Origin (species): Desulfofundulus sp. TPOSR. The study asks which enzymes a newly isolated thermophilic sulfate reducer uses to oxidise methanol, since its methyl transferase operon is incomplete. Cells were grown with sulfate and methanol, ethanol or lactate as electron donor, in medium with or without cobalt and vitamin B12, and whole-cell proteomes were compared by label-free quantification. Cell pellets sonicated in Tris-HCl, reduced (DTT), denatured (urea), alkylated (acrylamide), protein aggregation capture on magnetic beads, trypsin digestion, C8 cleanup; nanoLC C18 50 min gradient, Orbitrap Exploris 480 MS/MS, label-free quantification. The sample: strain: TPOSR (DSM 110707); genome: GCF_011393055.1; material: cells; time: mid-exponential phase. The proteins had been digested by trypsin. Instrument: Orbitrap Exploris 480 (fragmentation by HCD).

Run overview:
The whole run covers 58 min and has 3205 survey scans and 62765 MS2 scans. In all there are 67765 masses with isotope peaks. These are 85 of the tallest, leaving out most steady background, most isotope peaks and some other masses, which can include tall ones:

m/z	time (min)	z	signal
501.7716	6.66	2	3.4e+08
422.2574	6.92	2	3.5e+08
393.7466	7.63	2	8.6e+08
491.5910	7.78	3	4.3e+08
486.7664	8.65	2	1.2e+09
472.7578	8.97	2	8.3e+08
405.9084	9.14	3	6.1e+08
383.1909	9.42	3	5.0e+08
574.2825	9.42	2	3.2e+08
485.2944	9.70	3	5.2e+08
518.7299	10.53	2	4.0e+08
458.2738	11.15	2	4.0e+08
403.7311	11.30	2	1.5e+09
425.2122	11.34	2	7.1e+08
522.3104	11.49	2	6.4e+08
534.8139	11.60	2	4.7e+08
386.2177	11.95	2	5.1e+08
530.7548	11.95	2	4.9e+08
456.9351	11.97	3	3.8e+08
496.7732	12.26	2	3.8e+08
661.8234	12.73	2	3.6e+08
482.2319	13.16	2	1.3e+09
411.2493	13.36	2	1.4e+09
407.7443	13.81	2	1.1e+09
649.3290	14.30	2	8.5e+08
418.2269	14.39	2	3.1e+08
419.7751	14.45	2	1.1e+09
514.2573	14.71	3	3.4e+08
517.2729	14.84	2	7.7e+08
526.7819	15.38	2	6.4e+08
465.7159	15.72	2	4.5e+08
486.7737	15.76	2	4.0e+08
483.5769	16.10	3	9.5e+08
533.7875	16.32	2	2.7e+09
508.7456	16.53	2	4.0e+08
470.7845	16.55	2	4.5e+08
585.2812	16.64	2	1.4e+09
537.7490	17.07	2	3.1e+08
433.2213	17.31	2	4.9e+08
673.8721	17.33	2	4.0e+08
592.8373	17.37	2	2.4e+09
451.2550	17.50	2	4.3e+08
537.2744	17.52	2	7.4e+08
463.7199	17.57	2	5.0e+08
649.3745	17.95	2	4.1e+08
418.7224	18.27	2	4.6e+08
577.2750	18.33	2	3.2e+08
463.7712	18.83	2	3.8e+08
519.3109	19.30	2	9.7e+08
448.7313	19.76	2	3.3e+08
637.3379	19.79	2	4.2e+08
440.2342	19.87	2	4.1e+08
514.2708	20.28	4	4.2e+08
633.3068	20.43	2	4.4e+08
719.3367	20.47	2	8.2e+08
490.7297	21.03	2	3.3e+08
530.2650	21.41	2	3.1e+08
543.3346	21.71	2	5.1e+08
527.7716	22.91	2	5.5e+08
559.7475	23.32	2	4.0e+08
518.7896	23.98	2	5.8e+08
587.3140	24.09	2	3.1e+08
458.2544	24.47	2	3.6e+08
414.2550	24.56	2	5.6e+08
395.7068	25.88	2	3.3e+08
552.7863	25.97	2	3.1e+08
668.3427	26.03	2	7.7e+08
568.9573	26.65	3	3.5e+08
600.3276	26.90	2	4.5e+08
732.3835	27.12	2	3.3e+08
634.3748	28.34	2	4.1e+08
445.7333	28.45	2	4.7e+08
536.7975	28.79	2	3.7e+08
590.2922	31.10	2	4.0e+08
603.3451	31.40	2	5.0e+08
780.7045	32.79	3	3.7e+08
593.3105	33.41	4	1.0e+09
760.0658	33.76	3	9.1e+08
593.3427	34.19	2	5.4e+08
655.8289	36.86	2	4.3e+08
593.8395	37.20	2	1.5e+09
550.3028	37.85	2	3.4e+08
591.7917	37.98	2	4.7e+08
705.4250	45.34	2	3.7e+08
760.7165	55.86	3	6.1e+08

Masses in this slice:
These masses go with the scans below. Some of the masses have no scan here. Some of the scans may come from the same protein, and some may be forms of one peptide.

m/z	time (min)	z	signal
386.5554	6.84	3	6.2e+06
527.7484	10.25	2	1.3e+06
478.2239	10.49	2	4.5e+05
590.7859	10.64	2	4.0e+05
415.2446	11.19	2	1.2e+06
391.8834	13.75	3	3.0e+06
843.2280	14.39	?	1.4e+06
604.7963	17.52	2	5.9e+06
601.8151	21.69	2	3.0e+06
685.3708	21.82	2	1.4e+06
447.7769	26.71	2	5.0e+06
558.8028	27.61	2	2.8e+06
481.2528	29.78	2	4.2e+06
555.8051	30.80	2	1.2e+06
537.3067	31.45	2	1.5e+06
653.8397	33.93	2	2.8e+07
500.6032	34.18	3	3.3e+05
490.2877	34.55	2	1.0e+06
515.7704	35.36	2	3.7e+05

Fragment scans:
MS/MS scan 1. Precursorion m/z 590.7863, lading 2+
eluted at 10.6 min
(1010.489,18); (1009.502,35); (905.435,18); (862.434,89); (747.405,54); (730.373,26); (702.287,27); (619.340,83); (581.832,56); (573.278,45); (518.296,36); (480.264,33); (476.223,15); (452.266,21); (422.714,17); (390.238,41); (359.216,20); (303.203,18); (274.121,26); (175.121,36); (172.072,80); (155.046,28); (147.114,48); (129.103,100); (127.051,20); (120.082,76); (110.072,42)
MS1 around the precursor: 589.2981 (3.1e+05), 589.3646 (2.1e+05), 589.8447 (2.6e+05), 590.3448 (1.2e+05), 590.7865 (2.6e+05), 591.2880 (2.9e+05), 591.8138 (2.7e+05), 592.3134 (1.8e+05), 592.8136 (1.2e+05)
Proposed peptide: GNFDQTQSGVK [confident]
Protein: Threonine synthase (SAMN02745219_00187, A0A1M6ALV0, Desulfofundulus thermosubterraneus)
Annotated peaks: 147.114 is y1; 303.203 is y3; 390.238 is y4; 518.296 is y5; 619.340 is y6; 747.405 is y7; 862.434 is y8; 1009.502 is y9; 172.072 is b2; 129.103 is y1-H2O; 730.373 is y7-NH3; 422.714 is y8-H2O^2; 155.046 is b2-NH3; 120.082 is immonium F

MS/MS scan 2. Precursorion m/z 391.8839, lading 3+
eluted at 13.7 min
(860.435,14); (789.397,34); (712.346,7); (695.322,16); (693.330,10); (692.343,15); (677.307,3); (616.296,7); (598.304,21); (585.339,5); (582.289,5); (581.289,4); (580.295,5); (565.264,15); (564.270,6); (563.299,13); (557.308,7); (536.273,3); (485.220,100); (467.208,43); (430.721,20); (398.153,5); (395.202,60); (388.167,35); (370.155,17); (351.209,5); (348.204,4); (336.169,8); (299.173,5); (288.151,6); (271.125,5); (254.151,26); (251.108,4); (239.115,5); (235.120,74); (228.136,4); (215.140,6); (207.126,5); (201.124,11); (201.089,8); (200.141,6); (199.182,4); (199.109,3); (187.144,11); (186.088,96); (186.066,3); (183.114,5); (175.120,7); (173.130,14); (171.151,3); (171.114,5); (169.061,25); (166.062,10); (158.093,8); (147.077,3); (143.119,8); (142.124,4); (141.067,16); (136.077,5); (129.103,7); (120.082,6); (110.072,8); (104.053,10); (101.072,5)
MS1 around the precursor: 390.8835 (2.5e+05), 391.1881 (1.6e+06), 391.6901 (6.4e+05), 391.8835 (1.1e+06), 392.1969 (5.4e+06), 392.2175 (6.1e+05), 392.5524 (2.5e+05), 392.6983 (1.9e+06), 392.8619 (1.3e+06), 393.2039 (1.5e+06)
Proposed peptide: LTVAPEEMKR [confident]
Protein: Threonine synthase (SAMN02745219_00187, A0A1M6ALV0, Desulfofundulus thermosubterraneus)
Annotated peaks: 175.120 is y1; 563.299 is y4; 692.343 is y5; 789.397 is y6; 395.202 is y6^2; 860.435 is y7; 430.721 is y7^2; 215.140 is b2; 158.093 is y1-NH3; 187.144 is a2; 104.053 is immonium M

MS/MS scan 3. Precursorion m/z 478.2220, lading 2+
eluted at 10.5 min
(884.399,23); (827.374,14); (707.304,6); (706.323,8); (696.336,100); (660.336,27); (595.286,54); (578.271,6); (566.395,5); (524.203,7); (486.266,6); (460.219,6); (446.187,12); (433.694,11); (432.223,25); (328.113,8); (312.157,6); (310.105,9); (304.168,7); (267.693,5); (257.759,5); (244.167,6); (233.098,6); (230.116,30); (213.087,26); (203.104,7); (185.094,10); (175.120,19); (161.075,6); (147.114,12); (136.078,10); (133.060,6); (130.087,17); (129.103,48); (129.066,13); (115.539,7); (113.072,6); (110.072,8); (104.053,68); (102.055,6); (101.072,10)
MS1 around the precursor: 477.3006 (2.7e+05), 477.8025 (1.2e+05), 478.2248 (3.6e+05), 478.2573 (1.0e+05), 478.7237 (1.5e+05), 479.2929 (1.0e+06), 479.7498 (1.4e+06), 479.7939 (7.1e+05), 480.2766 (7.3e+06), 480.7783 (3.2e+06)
Proposed peptide: AGMTYQER [confident]
Protein: Threonine synthase (SAMN02745219_00187, A0A1M6ALV0, Desulfofundulus thermosubterraneus)
Annotated peaks: 175.120 is y1; 432.223 is y3; 595.286 is y4; 696.336 is y5; 827.374 is y6; 884.399 is y7; 129.066 is b2; 433.694 is y7-H2O^2; 101.072 is a2; 233.098 is internal MT; 102.055 is immonium E; 104.053 is immonium M; 136.078 is immonium Y

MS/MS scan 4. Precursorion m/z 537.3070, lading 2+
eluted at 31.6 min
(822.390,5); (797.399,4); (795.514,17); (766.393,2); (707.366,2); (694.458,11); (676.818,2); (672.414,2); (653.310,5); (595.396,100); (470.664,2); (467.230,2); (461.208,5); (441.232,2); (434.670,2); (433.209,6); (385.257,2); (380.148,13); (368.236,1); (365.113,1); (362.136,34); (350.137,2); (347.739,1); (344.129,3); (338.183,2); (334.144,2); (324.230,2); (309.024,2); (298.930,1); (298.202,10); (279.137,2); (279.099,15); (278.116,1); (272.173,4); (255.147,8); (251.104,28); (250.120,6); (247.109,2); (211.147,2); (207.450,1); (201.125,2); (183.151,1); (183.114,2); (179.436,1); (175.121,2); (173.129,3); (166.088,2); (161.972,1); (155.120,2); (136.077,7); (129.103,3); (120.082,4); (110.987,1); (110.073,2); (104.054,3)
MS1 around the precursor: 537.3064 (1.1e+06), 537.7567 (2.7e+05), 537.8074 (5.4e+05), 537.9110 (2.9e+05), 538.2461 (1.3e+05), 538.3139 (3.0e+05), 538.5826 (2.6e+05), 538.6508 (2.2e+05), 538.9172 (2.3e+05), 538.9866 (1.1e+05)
Proposed peptide: DYTVPLLPR [confident]
Protein: Queuine tRNA-ribosyltransferase (tgt, A0A1M6H7G1, Desulfofundulus thermosubterraneus)
Annotated peaks: 175.121 is y1; 272.173 is y2; 385.257 is y3; 595.396 is y5; 298.202 is y5^2; 347.739 is y6^2; 795.514 is y7; 279.099 is b2; 380.148 is b3; 255.147 is y2-NH3; 368.236 is y3-NH3; 362.136 is b3-H2O; 461.208 is b4-H2O; 251.104 is a2; 173.129 is internal TV-CO; 183.114 is internal TV-H2O; 183.151 is internal PL-CO; 201.125 is internal TV; 211.147 is internal PL; 324.230 is internal PLL; 136.077 is immonium Y

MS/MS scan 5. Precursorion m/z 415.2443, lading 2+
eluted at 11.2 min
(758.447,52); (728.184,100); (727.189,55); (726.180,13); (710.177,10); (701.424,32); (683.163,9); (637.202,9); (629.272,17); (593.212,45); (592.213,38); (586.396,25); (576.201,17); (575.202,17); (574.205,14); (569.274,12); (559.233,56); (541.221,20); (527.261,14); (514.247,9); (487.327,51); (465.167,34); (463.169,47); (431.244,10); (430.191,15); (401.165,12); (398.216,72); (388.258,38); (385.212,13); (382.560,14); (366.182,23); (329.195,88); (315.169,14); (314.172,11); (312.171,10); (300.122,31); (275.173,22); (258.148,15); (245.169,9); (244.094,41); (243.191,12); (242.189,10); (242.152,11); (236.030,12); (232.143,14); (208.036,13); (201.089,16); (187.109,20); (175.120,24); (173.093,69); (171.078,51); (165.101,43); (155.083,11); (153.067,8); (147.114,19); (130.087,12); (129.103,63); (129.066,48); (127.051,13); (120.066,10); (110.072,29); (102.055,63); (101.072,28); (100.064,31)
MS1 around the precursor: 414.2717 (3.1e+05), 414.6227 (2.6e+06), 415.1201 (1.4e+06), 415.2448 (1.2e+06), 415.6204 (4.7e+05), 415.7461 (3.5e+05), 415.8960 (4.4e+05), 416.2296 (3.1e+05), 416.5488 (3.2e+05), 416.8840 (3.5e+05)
Proposed peptide: AGDVVLQK [confident]
Protein: Diguanylate cyclase (GGDEF) domain-containing protein (SAMN02745219_01302, A0A1M6EW85, Desulfofundulus thermosubterraneus)
Annotated peaks: 147.114 is y1; 275.173 is y2; 388.258 is y3; 487.327 is y4; 586.396 is y5; 701.424 is y6; 758.447 is y7; 129.066 is b2; 244.094 is b3; 129.103 is y1-H2O; 130.087 is y1-NH3; 258.148 is y2-NH3; 101.072 is a2; 314.172 is internal DVV

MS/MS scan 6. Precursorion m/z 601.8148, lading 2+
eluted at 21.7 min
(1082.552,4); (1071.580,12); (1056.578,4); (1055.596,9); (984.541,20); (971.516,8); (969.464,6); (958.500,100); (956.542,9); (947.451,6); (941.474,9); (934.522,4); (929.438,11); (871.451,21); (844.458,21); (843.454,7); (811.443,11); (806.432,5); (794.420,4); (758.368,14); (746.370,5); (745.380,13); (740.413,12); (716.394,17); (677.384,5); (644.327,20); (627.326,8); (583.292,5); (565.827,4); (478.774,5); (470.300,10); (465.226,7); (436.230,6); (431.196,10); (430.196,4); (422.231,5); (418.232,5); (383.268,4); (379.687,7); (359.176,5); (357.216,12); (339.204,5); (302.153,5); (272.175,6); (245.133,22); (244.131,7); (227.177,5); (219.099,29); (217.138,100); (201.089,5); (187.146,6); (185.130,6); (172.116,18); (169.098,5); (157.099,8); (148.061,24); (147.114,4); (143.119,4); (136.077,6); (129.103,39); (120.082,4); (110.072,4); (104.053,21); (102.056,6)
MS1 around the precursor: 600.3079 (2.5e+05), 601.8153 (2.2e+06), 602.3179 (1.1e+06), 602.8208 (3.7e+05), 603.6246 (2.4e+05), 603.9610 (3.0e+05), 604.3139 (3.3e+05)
Proposed peptide: MINQDRILAE [confident]
Protein: Peptidase T-like protein (SAMN02745219_02233, A0A1M6I7I3, Desulfofundulus thermosubterraneus)
Annotated peaks: 148.061 is y1; 219.099 is y2; 716.394 is y6; 844.458 is y7; 958.500 is y8; 1071.580 is y9; 245.133 is b2; 359.176 is b3; 758.368 is b6; 379.687 is b6^2; 871.451 is b7; 436.230 is b7^2; 984.541 is b8; 201.089 is y2-H2O; 941.474 is y8-NH3; 217.138 is a2; 843.454 is a7; 956.542 is a8; 185.130 is internal LA; 227.177 is internal IL; 102.056 is immonium E; 104.053 is immonium M

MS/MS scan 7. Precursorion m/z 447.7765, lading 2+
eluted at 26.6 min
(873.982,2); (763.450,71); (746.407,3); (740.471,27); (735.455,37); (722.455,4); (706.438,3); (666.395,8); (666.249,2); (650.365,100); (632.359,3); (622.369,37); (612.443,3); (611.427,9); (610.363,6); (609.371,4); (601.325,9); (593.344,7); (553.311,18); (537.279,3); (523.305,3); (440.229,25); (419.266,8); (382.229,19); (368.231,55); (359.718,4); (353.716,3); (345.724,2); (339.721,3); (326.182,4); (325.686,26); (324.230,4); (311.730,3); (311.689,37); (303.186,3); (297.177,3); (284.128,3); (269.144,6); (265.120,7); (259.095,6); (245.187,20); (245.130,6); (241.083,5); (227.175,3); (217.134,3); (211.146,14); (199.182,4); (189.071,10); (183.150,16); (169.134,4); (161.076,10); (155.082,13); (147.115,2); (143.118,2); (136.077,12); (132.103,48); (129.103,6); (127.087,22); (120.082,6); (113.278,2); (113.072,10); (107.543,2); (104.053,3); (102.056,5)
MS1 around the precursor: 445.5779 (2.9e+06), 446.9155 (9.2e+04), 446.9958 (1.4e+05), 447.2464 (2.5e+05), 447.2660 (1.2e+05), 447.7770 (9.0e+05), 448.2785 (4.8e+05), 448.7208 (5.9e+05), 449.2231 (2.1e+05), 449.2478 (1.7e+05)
Proposed peptide: GPERPLLL [confident]
Protein: Peptidase T-like protein (SAMN02745219_02233, A0A1M6I7I3, Desulfofundulus thermosubterraneus)
Annotated peaks: 132.103 is y1; 245.187 is y2; 611.427 is y5; 740.471 is y6; 419.266 is y7^2; 155.082 is b2; 284.128 is b3; 440.229 is b4; 537.279 is b5; 269.144 is b5^2; 650.365 is b6; 325.686 is b6^2; 763.450 is b7; 382.229 is b7^2; 227.175 is y2-H2O; 722.455 is y6-H2O; 632.359 is b6-H2O; 127.087 is a2; 622.369 is a6; 735.455 is a7; 183.150 is internal PL-CO; 211.146 is internal PL; 324.230 is internal PLL; 593.344 is internal PERPL; 102.056 is immonium E

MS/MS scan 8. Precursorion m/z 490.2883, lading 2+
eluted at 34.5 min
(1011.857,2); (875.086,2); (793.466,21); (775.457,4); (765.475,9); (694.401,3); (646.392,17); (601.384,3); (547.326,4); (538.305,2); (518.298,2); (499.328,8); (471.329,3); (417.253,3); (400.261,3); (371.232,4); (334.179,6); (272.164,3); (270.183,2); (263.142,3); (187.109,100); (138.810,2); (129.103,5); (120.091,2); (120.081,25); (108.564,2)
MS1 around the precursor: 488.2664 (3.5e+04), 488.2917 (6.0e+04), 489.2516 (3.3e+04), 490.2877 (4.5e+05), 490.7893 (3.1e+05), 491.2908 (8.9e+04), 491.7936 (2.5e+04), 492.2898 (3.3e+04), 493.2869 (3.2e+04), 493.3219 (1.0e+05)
Proposed peptide: KTGLVFFPA [confident]
Protein: Acetoin utilization deacetylase AcuC (SAMN02745219_00449, A0A1M6BMN4, Desulfofundulus thermosubterraneus)
Annotated peaks: 187.109 is y2; 334.179 is y3; 400.261 is b4; 499.328 is b5; 646.392 is b6; 793.466 is b7; 775.457 is b7-H2O; 471.329 is a5; 765.475 is a7; 270.183 is internal GLV; 272.164 is internal TGL; 371.232 is internal TGLV; 417.253 is internal GLVF; 120.081 is immonium F

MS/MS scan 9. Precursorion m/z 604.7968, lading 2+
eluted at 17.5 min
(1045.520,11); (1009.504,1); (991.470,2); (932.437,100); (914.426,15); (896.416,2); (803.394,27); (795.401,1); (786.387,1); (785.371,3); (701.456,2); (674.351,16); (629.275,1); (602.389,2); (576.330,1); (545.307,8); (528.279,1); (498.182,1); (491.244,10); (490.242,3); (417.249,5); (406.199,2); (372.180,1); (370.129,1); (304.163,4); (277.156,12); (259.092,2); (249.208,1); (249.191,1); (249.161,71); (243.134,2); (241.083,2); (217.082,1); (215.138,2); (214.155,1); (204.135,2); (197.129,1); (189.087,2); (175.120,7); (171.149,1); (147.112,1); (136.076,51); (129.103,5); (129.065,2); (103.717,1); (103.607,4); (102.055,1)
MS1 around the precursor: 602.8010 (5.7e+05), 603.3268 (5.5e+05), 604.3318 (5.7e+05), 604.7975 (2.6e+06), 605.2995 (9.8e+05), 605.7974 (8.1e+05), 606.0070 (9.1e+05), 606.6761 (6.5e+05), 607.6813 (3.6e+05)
Proposed peptide: YIEEEQLER [confident]
Protein: Acetoin utilization deacetylase AcuC (SAMN02745219_00449, A0A1M6BMN4, Desulfofundulus thermosubterraneus)
Annotated peaks: 175.120 is y1; 304.163 is y2; 417.249 is y3; 545.307 is y4; 674.351 is y5; 803.394 is y6; 932.437 is y7; 1045.520 is y8; 277.156 is b2; 406.199 is b3; 528.279 is y4-NH3; 914.426 is y7-H2O; 249.161 is a2; 215.138 is internal IE-CO; 241.083 is internal EE-H2O; 243.134 is internal IE; 259.092 is internal EE; 372.180 is internal IEE; 102.055 is immonium E; 136.076 is immonium Y

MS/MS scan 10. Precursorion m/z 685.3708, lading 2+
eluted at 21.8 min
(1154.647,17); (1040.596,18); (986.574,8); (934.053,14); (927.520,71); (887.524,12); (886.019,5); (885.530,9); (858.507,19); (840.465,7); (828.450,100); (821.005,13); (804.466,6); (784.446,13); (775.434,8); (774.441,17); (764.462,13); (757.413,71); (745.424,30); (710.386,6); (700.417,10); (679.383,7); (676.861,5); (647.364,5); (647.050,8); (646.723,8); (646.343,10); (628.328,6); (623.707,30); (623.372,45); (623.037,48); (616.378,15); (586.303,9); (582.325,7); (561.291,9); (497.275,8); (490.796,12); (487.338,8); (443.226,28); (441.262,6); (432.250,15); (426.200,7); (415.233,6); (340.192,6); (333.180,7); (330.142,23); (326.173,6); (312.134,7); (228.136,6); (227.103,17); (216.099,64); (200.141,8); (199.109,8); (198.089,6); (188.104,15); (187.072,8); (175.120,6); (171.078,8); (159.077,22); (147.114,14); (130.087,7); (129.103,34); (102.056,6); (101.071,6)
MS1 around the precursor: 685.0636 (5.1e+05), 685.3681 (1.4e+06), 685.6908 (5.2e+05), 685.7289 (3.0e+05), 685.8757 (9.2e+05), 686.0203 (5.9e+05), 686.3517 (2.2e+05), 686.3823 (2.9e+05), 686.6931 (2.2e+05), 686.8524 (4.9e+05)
Proposed peptide: NTNLVAPVEVGEK [confident]
Protein: Bifunctional protein GlmU (glmU, A0A1M6CUI8, Desulfofundulus thermosubterraneus)
Annotated peaks: 147.114 is y1; 333.180 is y3; 432.250 is y4; 561.291 is y5; 757.413 is y7; 828.450 is y8; 927.520 is y9; 1040.596 is y10; 1154.647 is y11; 216.099 is b2; 330.142 is b3; 443.226 is b4; 710.386 is b7; 129.103 is y1-H2O; 130.087 is y1-NH3; 198.089 is b2-H2O; 312.134 is b3-H2O; 426.200 is b4-NH3; 188.104 is a2; 415.233 is a4; 676.861 is prec-NH3^2; 159.077 is internal GE-CO; 187.072 is internal GE; 200.141 is internal NL-CO; 228.136 is internal NL; 326.173 is internal PVE; 102.056 is immonium E

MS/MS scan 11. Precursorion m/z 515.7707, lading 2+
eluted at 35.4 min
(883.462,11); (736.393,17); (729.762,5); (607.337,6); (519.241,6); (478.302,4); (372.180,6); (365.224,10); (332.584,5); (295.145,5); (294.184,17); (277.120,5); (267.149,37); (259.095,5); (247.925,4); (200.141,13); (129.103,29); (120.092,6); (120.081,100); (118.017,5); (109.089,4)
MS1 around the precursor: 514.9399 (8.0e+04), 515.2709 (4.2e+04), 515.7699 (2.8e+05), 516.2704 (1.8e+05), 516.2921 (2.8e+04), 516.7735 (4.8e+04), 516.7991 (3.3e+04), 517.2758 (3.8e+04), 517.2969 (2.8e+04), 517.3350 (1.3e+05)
Proposed peptide: FFEELFAK [confident]
Protein: DNA binding domain-containing protein, excisionase family (SAMN02745219_01704, A0A1M6GEJ8, Desulfofundulus thermosubterraneus)
Annotated peaks: 365.224 is y3; 478.302 is y4; 607.337 is y5; 736.393 is y6; 883.462 is y7; 295.145 is b2; 129.103 is y1-H2O; 200.141 is y2-H2O; 267.149 is a2; 259.095 is internal EE; 277.120 is internal FE; 372.180 is internal EEL; 120.081 is immonium F

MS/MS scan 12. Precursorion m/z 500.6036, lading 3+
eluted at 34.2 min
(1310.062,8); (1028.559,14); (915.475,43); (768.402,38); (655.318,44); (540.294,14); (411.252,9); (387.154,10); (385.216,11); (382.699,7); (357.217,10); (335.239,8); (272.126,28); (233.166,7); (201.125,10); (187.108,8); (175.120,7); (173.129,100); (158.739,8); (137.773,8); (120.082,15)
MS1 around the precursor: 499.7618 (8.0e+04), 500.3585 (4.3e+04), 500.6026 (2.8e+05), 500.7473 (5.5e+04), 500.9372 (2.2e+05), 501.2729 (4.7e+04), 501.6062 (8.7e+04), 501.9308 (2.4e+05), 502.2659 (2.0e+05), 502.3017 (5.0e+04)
Proposed peptide: SLGDVLFIDEVHR [confident]
Protein: Holliday junction branch migration complex subunit RuvB (ruvB, A0A1M6H730, Desulfofundulus thermosubterraneus)
Annotated peaks: 175.120 is y1; 411.252 is y3; 540.294 is y4; 655.318 is y5; 768.402 is y6; 915.475 is y7; 1028.559 is y8; 201.125 is b2; 173.129 is a2; 272.126 is internal GDV; 120.082 is immonium F

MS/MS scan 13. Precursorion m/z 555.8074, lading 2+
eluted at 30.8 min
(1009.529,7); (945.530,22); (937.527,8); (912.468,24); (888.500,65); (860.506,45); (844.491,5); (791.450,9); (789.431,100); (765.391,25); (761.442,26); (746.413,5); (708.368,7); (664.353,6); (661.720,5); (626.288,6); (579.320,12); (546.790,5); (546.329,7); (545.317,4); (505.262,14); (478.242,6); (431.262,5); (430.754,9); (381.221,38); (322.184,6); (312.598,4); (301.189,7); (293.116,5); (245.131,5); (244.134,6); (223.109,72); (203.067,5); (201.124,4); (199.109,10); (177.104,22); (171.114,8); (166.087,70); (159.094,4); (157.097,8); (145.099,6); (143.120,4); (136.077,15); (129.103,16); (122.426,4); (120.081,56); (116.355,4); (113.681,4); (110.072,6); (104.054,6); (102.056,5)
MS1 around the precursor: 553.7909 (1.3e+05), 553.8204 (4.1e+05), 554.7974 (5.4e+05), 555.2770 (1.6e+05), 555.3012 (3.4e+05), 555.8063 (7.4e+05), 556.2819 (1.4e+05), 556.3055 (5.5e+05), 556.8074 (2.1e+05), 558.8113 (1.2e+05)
Proposed peptide: TGYRTPLVGF [probable]
Protein: 4Fe-4S ferredoxin-type domain-containing protein (SAMN02745219_02390, A0A1M6IPT0, Desulfofundulus thermosubterraneus)
Annotated peaks: 166.087 is y1; 223.109 is y2; 478.242 is b4; 789.431 is b7; 888.500 is b8; 860.506 is a8; 129.103 is internal VG-CO; 157.097 is internal VG; 171.114 is internal TP-CO; 199.109 is internal TP; 120.081 is immonium F; 136.077 is immonium Y

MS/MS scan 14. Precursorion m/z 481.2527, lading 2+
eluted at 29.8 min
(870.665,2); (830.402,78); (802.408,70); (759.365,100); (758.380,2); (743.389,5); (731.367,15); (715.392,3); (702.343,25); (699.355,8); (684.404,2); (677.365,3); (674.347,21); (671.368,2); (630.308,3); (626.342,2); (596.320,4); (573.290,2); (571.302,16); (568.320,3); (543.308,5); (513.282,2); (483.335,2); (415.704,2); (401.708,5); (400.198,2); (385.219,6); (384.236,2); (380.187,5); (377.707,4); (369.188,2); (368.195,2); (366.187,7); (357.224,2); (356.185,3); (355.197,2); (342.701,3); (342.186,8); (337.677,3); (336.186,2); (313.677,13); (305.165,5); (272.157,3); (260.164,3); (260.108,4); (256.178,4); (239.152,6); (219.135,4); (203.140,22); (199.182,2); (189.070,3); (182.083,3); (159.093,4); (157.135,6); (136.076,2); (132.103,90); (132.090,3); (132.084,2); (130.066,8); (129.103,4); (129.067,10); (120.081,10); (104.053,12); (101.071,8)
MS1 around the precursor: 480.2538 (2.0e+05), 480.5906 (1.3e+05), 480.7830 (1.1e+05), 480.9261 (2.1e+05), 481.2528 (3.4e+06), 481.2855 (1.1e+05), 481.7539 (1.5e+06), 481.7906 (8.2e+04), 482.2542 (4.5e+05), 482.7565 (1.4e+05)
Proposed peptide: VREWMGAL [confident]
Protein: Threonine synthase (SAMN02745219_00187, A0A1M6ALV0, Desulfofundulus thermosubterraneus)
Annotated peaks: 132.103 is y1; 203.140 is y2; 260.164 is y3; 256.178 is b2; 385.219 is b3; 571.302 is b4; 702.343 is b5; 759.365 is b6; 380.187 is b6^2; 830.402 is b7; 415.704 is b7^2; 239.152 is b2-NH3; 368.195 is b3-NH3; 357.224 is a3; 543.308 is a4; 674.347 is a5; 731.367 is a6; 802.408 is a7; 101.071 is internal GA-CO; 129.067 is internal GA; 189.070 is internal MG; 260.108 is internal MGA; 104.053 is immonium M; 159.093 is immonium W

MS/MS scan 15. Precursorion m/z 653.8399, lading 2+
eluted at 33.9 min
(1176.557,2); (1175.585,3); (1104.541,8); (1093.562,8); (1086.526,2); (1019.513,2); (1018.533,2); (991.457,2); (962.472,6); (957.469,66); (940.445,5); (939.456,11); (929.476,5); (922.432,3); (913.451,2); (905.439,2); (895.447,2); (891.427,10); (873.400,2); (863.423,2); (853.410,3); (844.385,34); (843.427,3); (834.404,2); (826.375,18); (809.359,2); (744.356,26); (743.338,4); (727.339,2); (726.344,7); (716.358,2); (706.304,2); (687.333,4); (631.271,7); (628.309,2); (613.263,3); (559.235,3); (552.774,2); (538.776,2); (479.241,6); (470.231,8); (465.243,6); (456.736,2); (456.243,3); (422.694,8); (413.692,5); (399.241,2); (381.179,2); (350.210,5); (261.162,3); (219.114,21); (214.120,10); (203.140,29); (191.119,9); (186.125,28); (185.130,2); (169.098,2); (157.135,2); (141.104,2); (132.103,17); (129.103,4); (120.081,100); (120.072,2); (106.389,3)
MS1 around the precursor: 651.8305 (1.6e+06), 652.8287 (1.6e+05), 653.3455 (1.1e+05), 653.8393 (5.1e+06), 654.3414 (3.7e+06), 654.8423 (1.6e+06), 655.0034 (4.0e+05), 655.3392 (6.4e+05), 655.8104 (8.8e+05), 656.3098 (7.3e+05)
Proposed peptide: NVGKGGDDTLFAL [confident]
Protein: Large ribosomal subunit protein bL27 (rpmA, A0A1M6FIC6, Desulfofundulus thermosubterraneus)
Annotated peaks: 132.103 is y1; 203.140 is y2; 350.210 is y3; 1093.562 is y11; 214.120 is b2; 399.241 is b4; 628.309 is b7; 743.338 is b8; 844.385 is b9; 422.694 is b9^2; 957.469 is b10; 479.241 is b10^2; 1104.541 is b11; 552.774 is b11^2; 1175.585 is b12; 185.130 is y2-H2O; 1018.533 is y10-H2O; 1019.513 is y10-NH3; 538.776 is y11-NH3^2; 826.375 is b9-H2O; 413.692 is b9-H2O^2; 939.456 is b10-H2O; 940.445 is b10-NH3; 470.231 is b10-H2O^2; 1086.526 is b11-H2O; 186.125 is a2; 929.476 is a10; 191.119 is internal FA-CO; 219.114 is internal FA; 261.162 is internal LF; 120.081 is immonium F

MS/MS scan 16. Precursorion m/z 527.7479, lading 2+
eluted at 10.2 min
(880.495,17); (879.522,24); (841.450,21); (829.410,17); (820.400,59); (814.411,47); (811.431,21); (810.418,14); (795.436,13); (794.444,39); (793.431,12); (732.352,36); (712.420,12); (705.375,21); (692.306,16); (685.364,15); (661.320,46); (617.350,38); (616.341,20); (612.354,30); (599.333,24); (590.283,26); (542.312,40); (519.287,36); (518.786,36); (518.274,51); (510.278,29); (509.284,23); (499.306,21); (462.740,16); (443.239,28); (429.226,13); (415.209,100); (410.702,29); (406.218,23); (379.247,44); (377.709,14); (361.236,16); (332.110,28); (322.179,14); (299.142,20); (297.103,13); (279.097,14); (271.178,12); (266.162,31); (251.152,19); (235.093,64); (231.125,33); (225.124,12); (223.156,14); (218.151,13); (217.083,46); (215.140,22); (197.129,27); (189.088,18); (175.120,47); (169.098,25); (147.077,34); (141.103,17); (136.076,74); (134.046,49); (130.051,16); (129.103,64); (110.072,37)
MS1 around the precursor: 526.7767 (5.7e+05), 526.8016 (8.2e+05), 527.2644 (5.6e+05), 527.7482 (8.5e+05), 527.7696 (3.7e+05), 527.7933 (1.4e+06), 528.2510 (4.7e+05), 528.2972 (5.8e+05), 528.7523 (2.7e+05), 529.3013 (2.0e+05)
Proposed peptide: KHIYYDTD [confident]
Protein: Acetoin utilization deacetylase AcuC (SAMN02745219_00449, A0A1M6BMN4, Desulfofundulus thermosubterraneus)
Annotated peaks: 134.046 is y1; 235.093 is y2; 266.162 is b2; 379.247 is b3; 542.312 is b4; 705.375 is b5; 820.400 is b6; 410.702 is b6^2; 217.083 is y2-H2O; 332.110 is y3-H2O; 361.236 is b3-H2O; 110.072 is immonium H; 136.076 is immonium Y

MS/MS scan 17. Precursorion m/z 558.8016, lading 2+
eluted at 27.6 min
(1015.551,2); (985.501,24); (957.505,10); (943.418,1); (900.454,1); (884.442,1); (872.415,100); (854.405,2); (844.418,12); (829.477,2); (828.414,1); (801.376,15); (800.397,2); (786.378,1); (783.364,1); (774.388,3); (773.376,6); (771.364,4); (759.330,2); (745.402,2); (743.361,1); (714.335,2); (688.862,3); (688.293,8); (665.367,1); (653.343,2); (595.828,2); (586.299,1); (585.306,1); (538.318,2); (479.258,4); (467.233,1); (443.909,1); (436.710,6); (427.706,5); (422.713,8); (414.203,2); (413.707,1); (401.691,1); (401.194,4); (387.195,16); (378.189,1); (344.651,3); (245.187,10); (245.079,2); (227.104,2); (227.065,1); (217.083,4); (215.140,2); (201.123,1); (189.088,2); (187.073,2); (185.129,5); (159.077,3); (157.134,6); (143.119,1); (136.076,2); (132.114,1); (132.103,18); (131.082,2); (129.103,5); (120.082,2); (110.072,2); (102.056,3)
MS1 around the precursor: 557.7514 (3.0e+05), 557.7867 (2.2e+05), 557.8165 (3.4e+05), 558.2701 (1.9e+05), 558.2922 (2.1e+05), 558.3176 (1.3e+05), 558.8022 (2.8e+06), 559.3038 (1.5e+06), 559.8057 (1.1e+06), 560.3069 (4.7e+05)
Proposed peptide: TGEDREIAIL [confident]
Protein: Threonine synthase (SAMN02745219_00187, A0A1M6ALV0, Desulfofundulus thermosubterraneus)
Annotated peaks: 132.103 is y1; 245.187 is y2; 829.477 is y7; 1015.551 is y9; 159.077 is b2; 688.293 is b6; 344.651 is b6^2; 801.376 is b7; 401.194 is b7^2; 872.415 is b8; 436.710 is b8^2; 985.501 is b9; 783.364 is b7-H2O; 854.405 is b8-H2O; 427.706 is b8-H2O^2; 131.082 is a2; 844.418 is a8; 957.505 is a9; 157.134 is internal IA-CO; 185.129 is internal IA; 187.073 is internal GE; 217.083 is internal ED-CO; 227.065 is internal ED-H2O; 245.079 is internal ED; 102.056 is immonium E

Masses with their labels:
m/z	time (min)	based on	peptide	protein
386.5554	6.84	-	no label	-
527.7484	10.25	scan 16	KHIYYDTD	Acetoin utilization deacetylase AcuC (A0A1M6BMN4)
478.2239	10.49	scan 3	AGMTYQER	Threonine synthase (A0A1M6ALV0)
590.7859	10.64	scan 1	GNFDQTQSGVK	Threonine synthase (A0A1M6ALV0)
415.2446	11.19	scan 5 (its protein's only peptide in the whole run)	AGDVVLQK	Diguanylate cyclase (GGDEF) domain-containing protein (A0A1M6EW85) (rests on one peptide)
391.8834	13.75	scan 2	LTVAPEEMKR	Threonine synthase (A0A1M6ALV0)
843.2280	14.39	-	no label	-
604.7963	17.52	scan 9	YIEEEQLER	Acetoin utilization deacetylase AcuC (A0A1M6BMN4)
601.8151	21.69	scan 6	MINQDRILAE	Peptidase T-like protein (A0A1M6I7I3)
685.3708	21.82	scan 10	NTNLVAPVEVGEK	glmU
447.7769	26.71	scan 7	GPERPLLL	Peptidase T-like protein (A0A1M6I7I3)
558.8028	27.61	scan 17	TGEDREIAIL	Threonine synthase (A0A1M6ALV0)
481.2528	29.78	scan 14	VREWMGAL	Threonine synthase (A0A1M6ALV0)
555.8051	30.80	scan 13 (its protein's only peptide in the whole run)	TGYRTPLVGF	4Fe-4S ferredoxin-type domain-containing protein (A0A1M6IPT0) (rests on one peptide)
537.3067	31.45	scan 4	DYTVPLLPR	tgt
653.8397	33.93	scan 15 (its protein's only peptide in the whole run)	NVGKGGDDTLFAL	rpmA (rests on one peptide)
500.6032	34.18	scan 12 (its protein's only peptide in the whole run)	SLGDVLFIDEVHR	ruvB (rests on one peptide)
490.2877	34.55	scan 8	KTGLVFFPA	Acetoin utilization deacetylase AcuC (A0A1M6BMN4)
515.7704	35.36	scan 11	FFEELFAK	DNA binding domain-containing protein, excisionase family (A0A1M6GEJ8)

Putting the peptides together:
- Scans 1, 2, 3, 14 and 17: 5 peptides of Threonine synthase (SAMN02745219_00187, A0A1M6ALV0, Desulfofundulus thermosubterraneus). These scans cover residues 47-54, 131-140, 195-205, 345-352 and 482-491 of its 501 residues.
- Scans 6 and 7: 2 peptides of Peptidase T-like protein (SAMN02745219_02233, A0A1M6I7I3, Desulfofundulus thermosubterraneus). These scans cover residues 1-10 and 66-73 of its 371 residues.
- Scans 8, 9 and 16: 3 peptides of Acetoin utilization deacetylase AcuC (SAMN02745219_00449, A0A1M6BMN4, Desulfofundulus thermosubterraneus). These scans cover residues 5-13 and 350-366 of its 456 residues.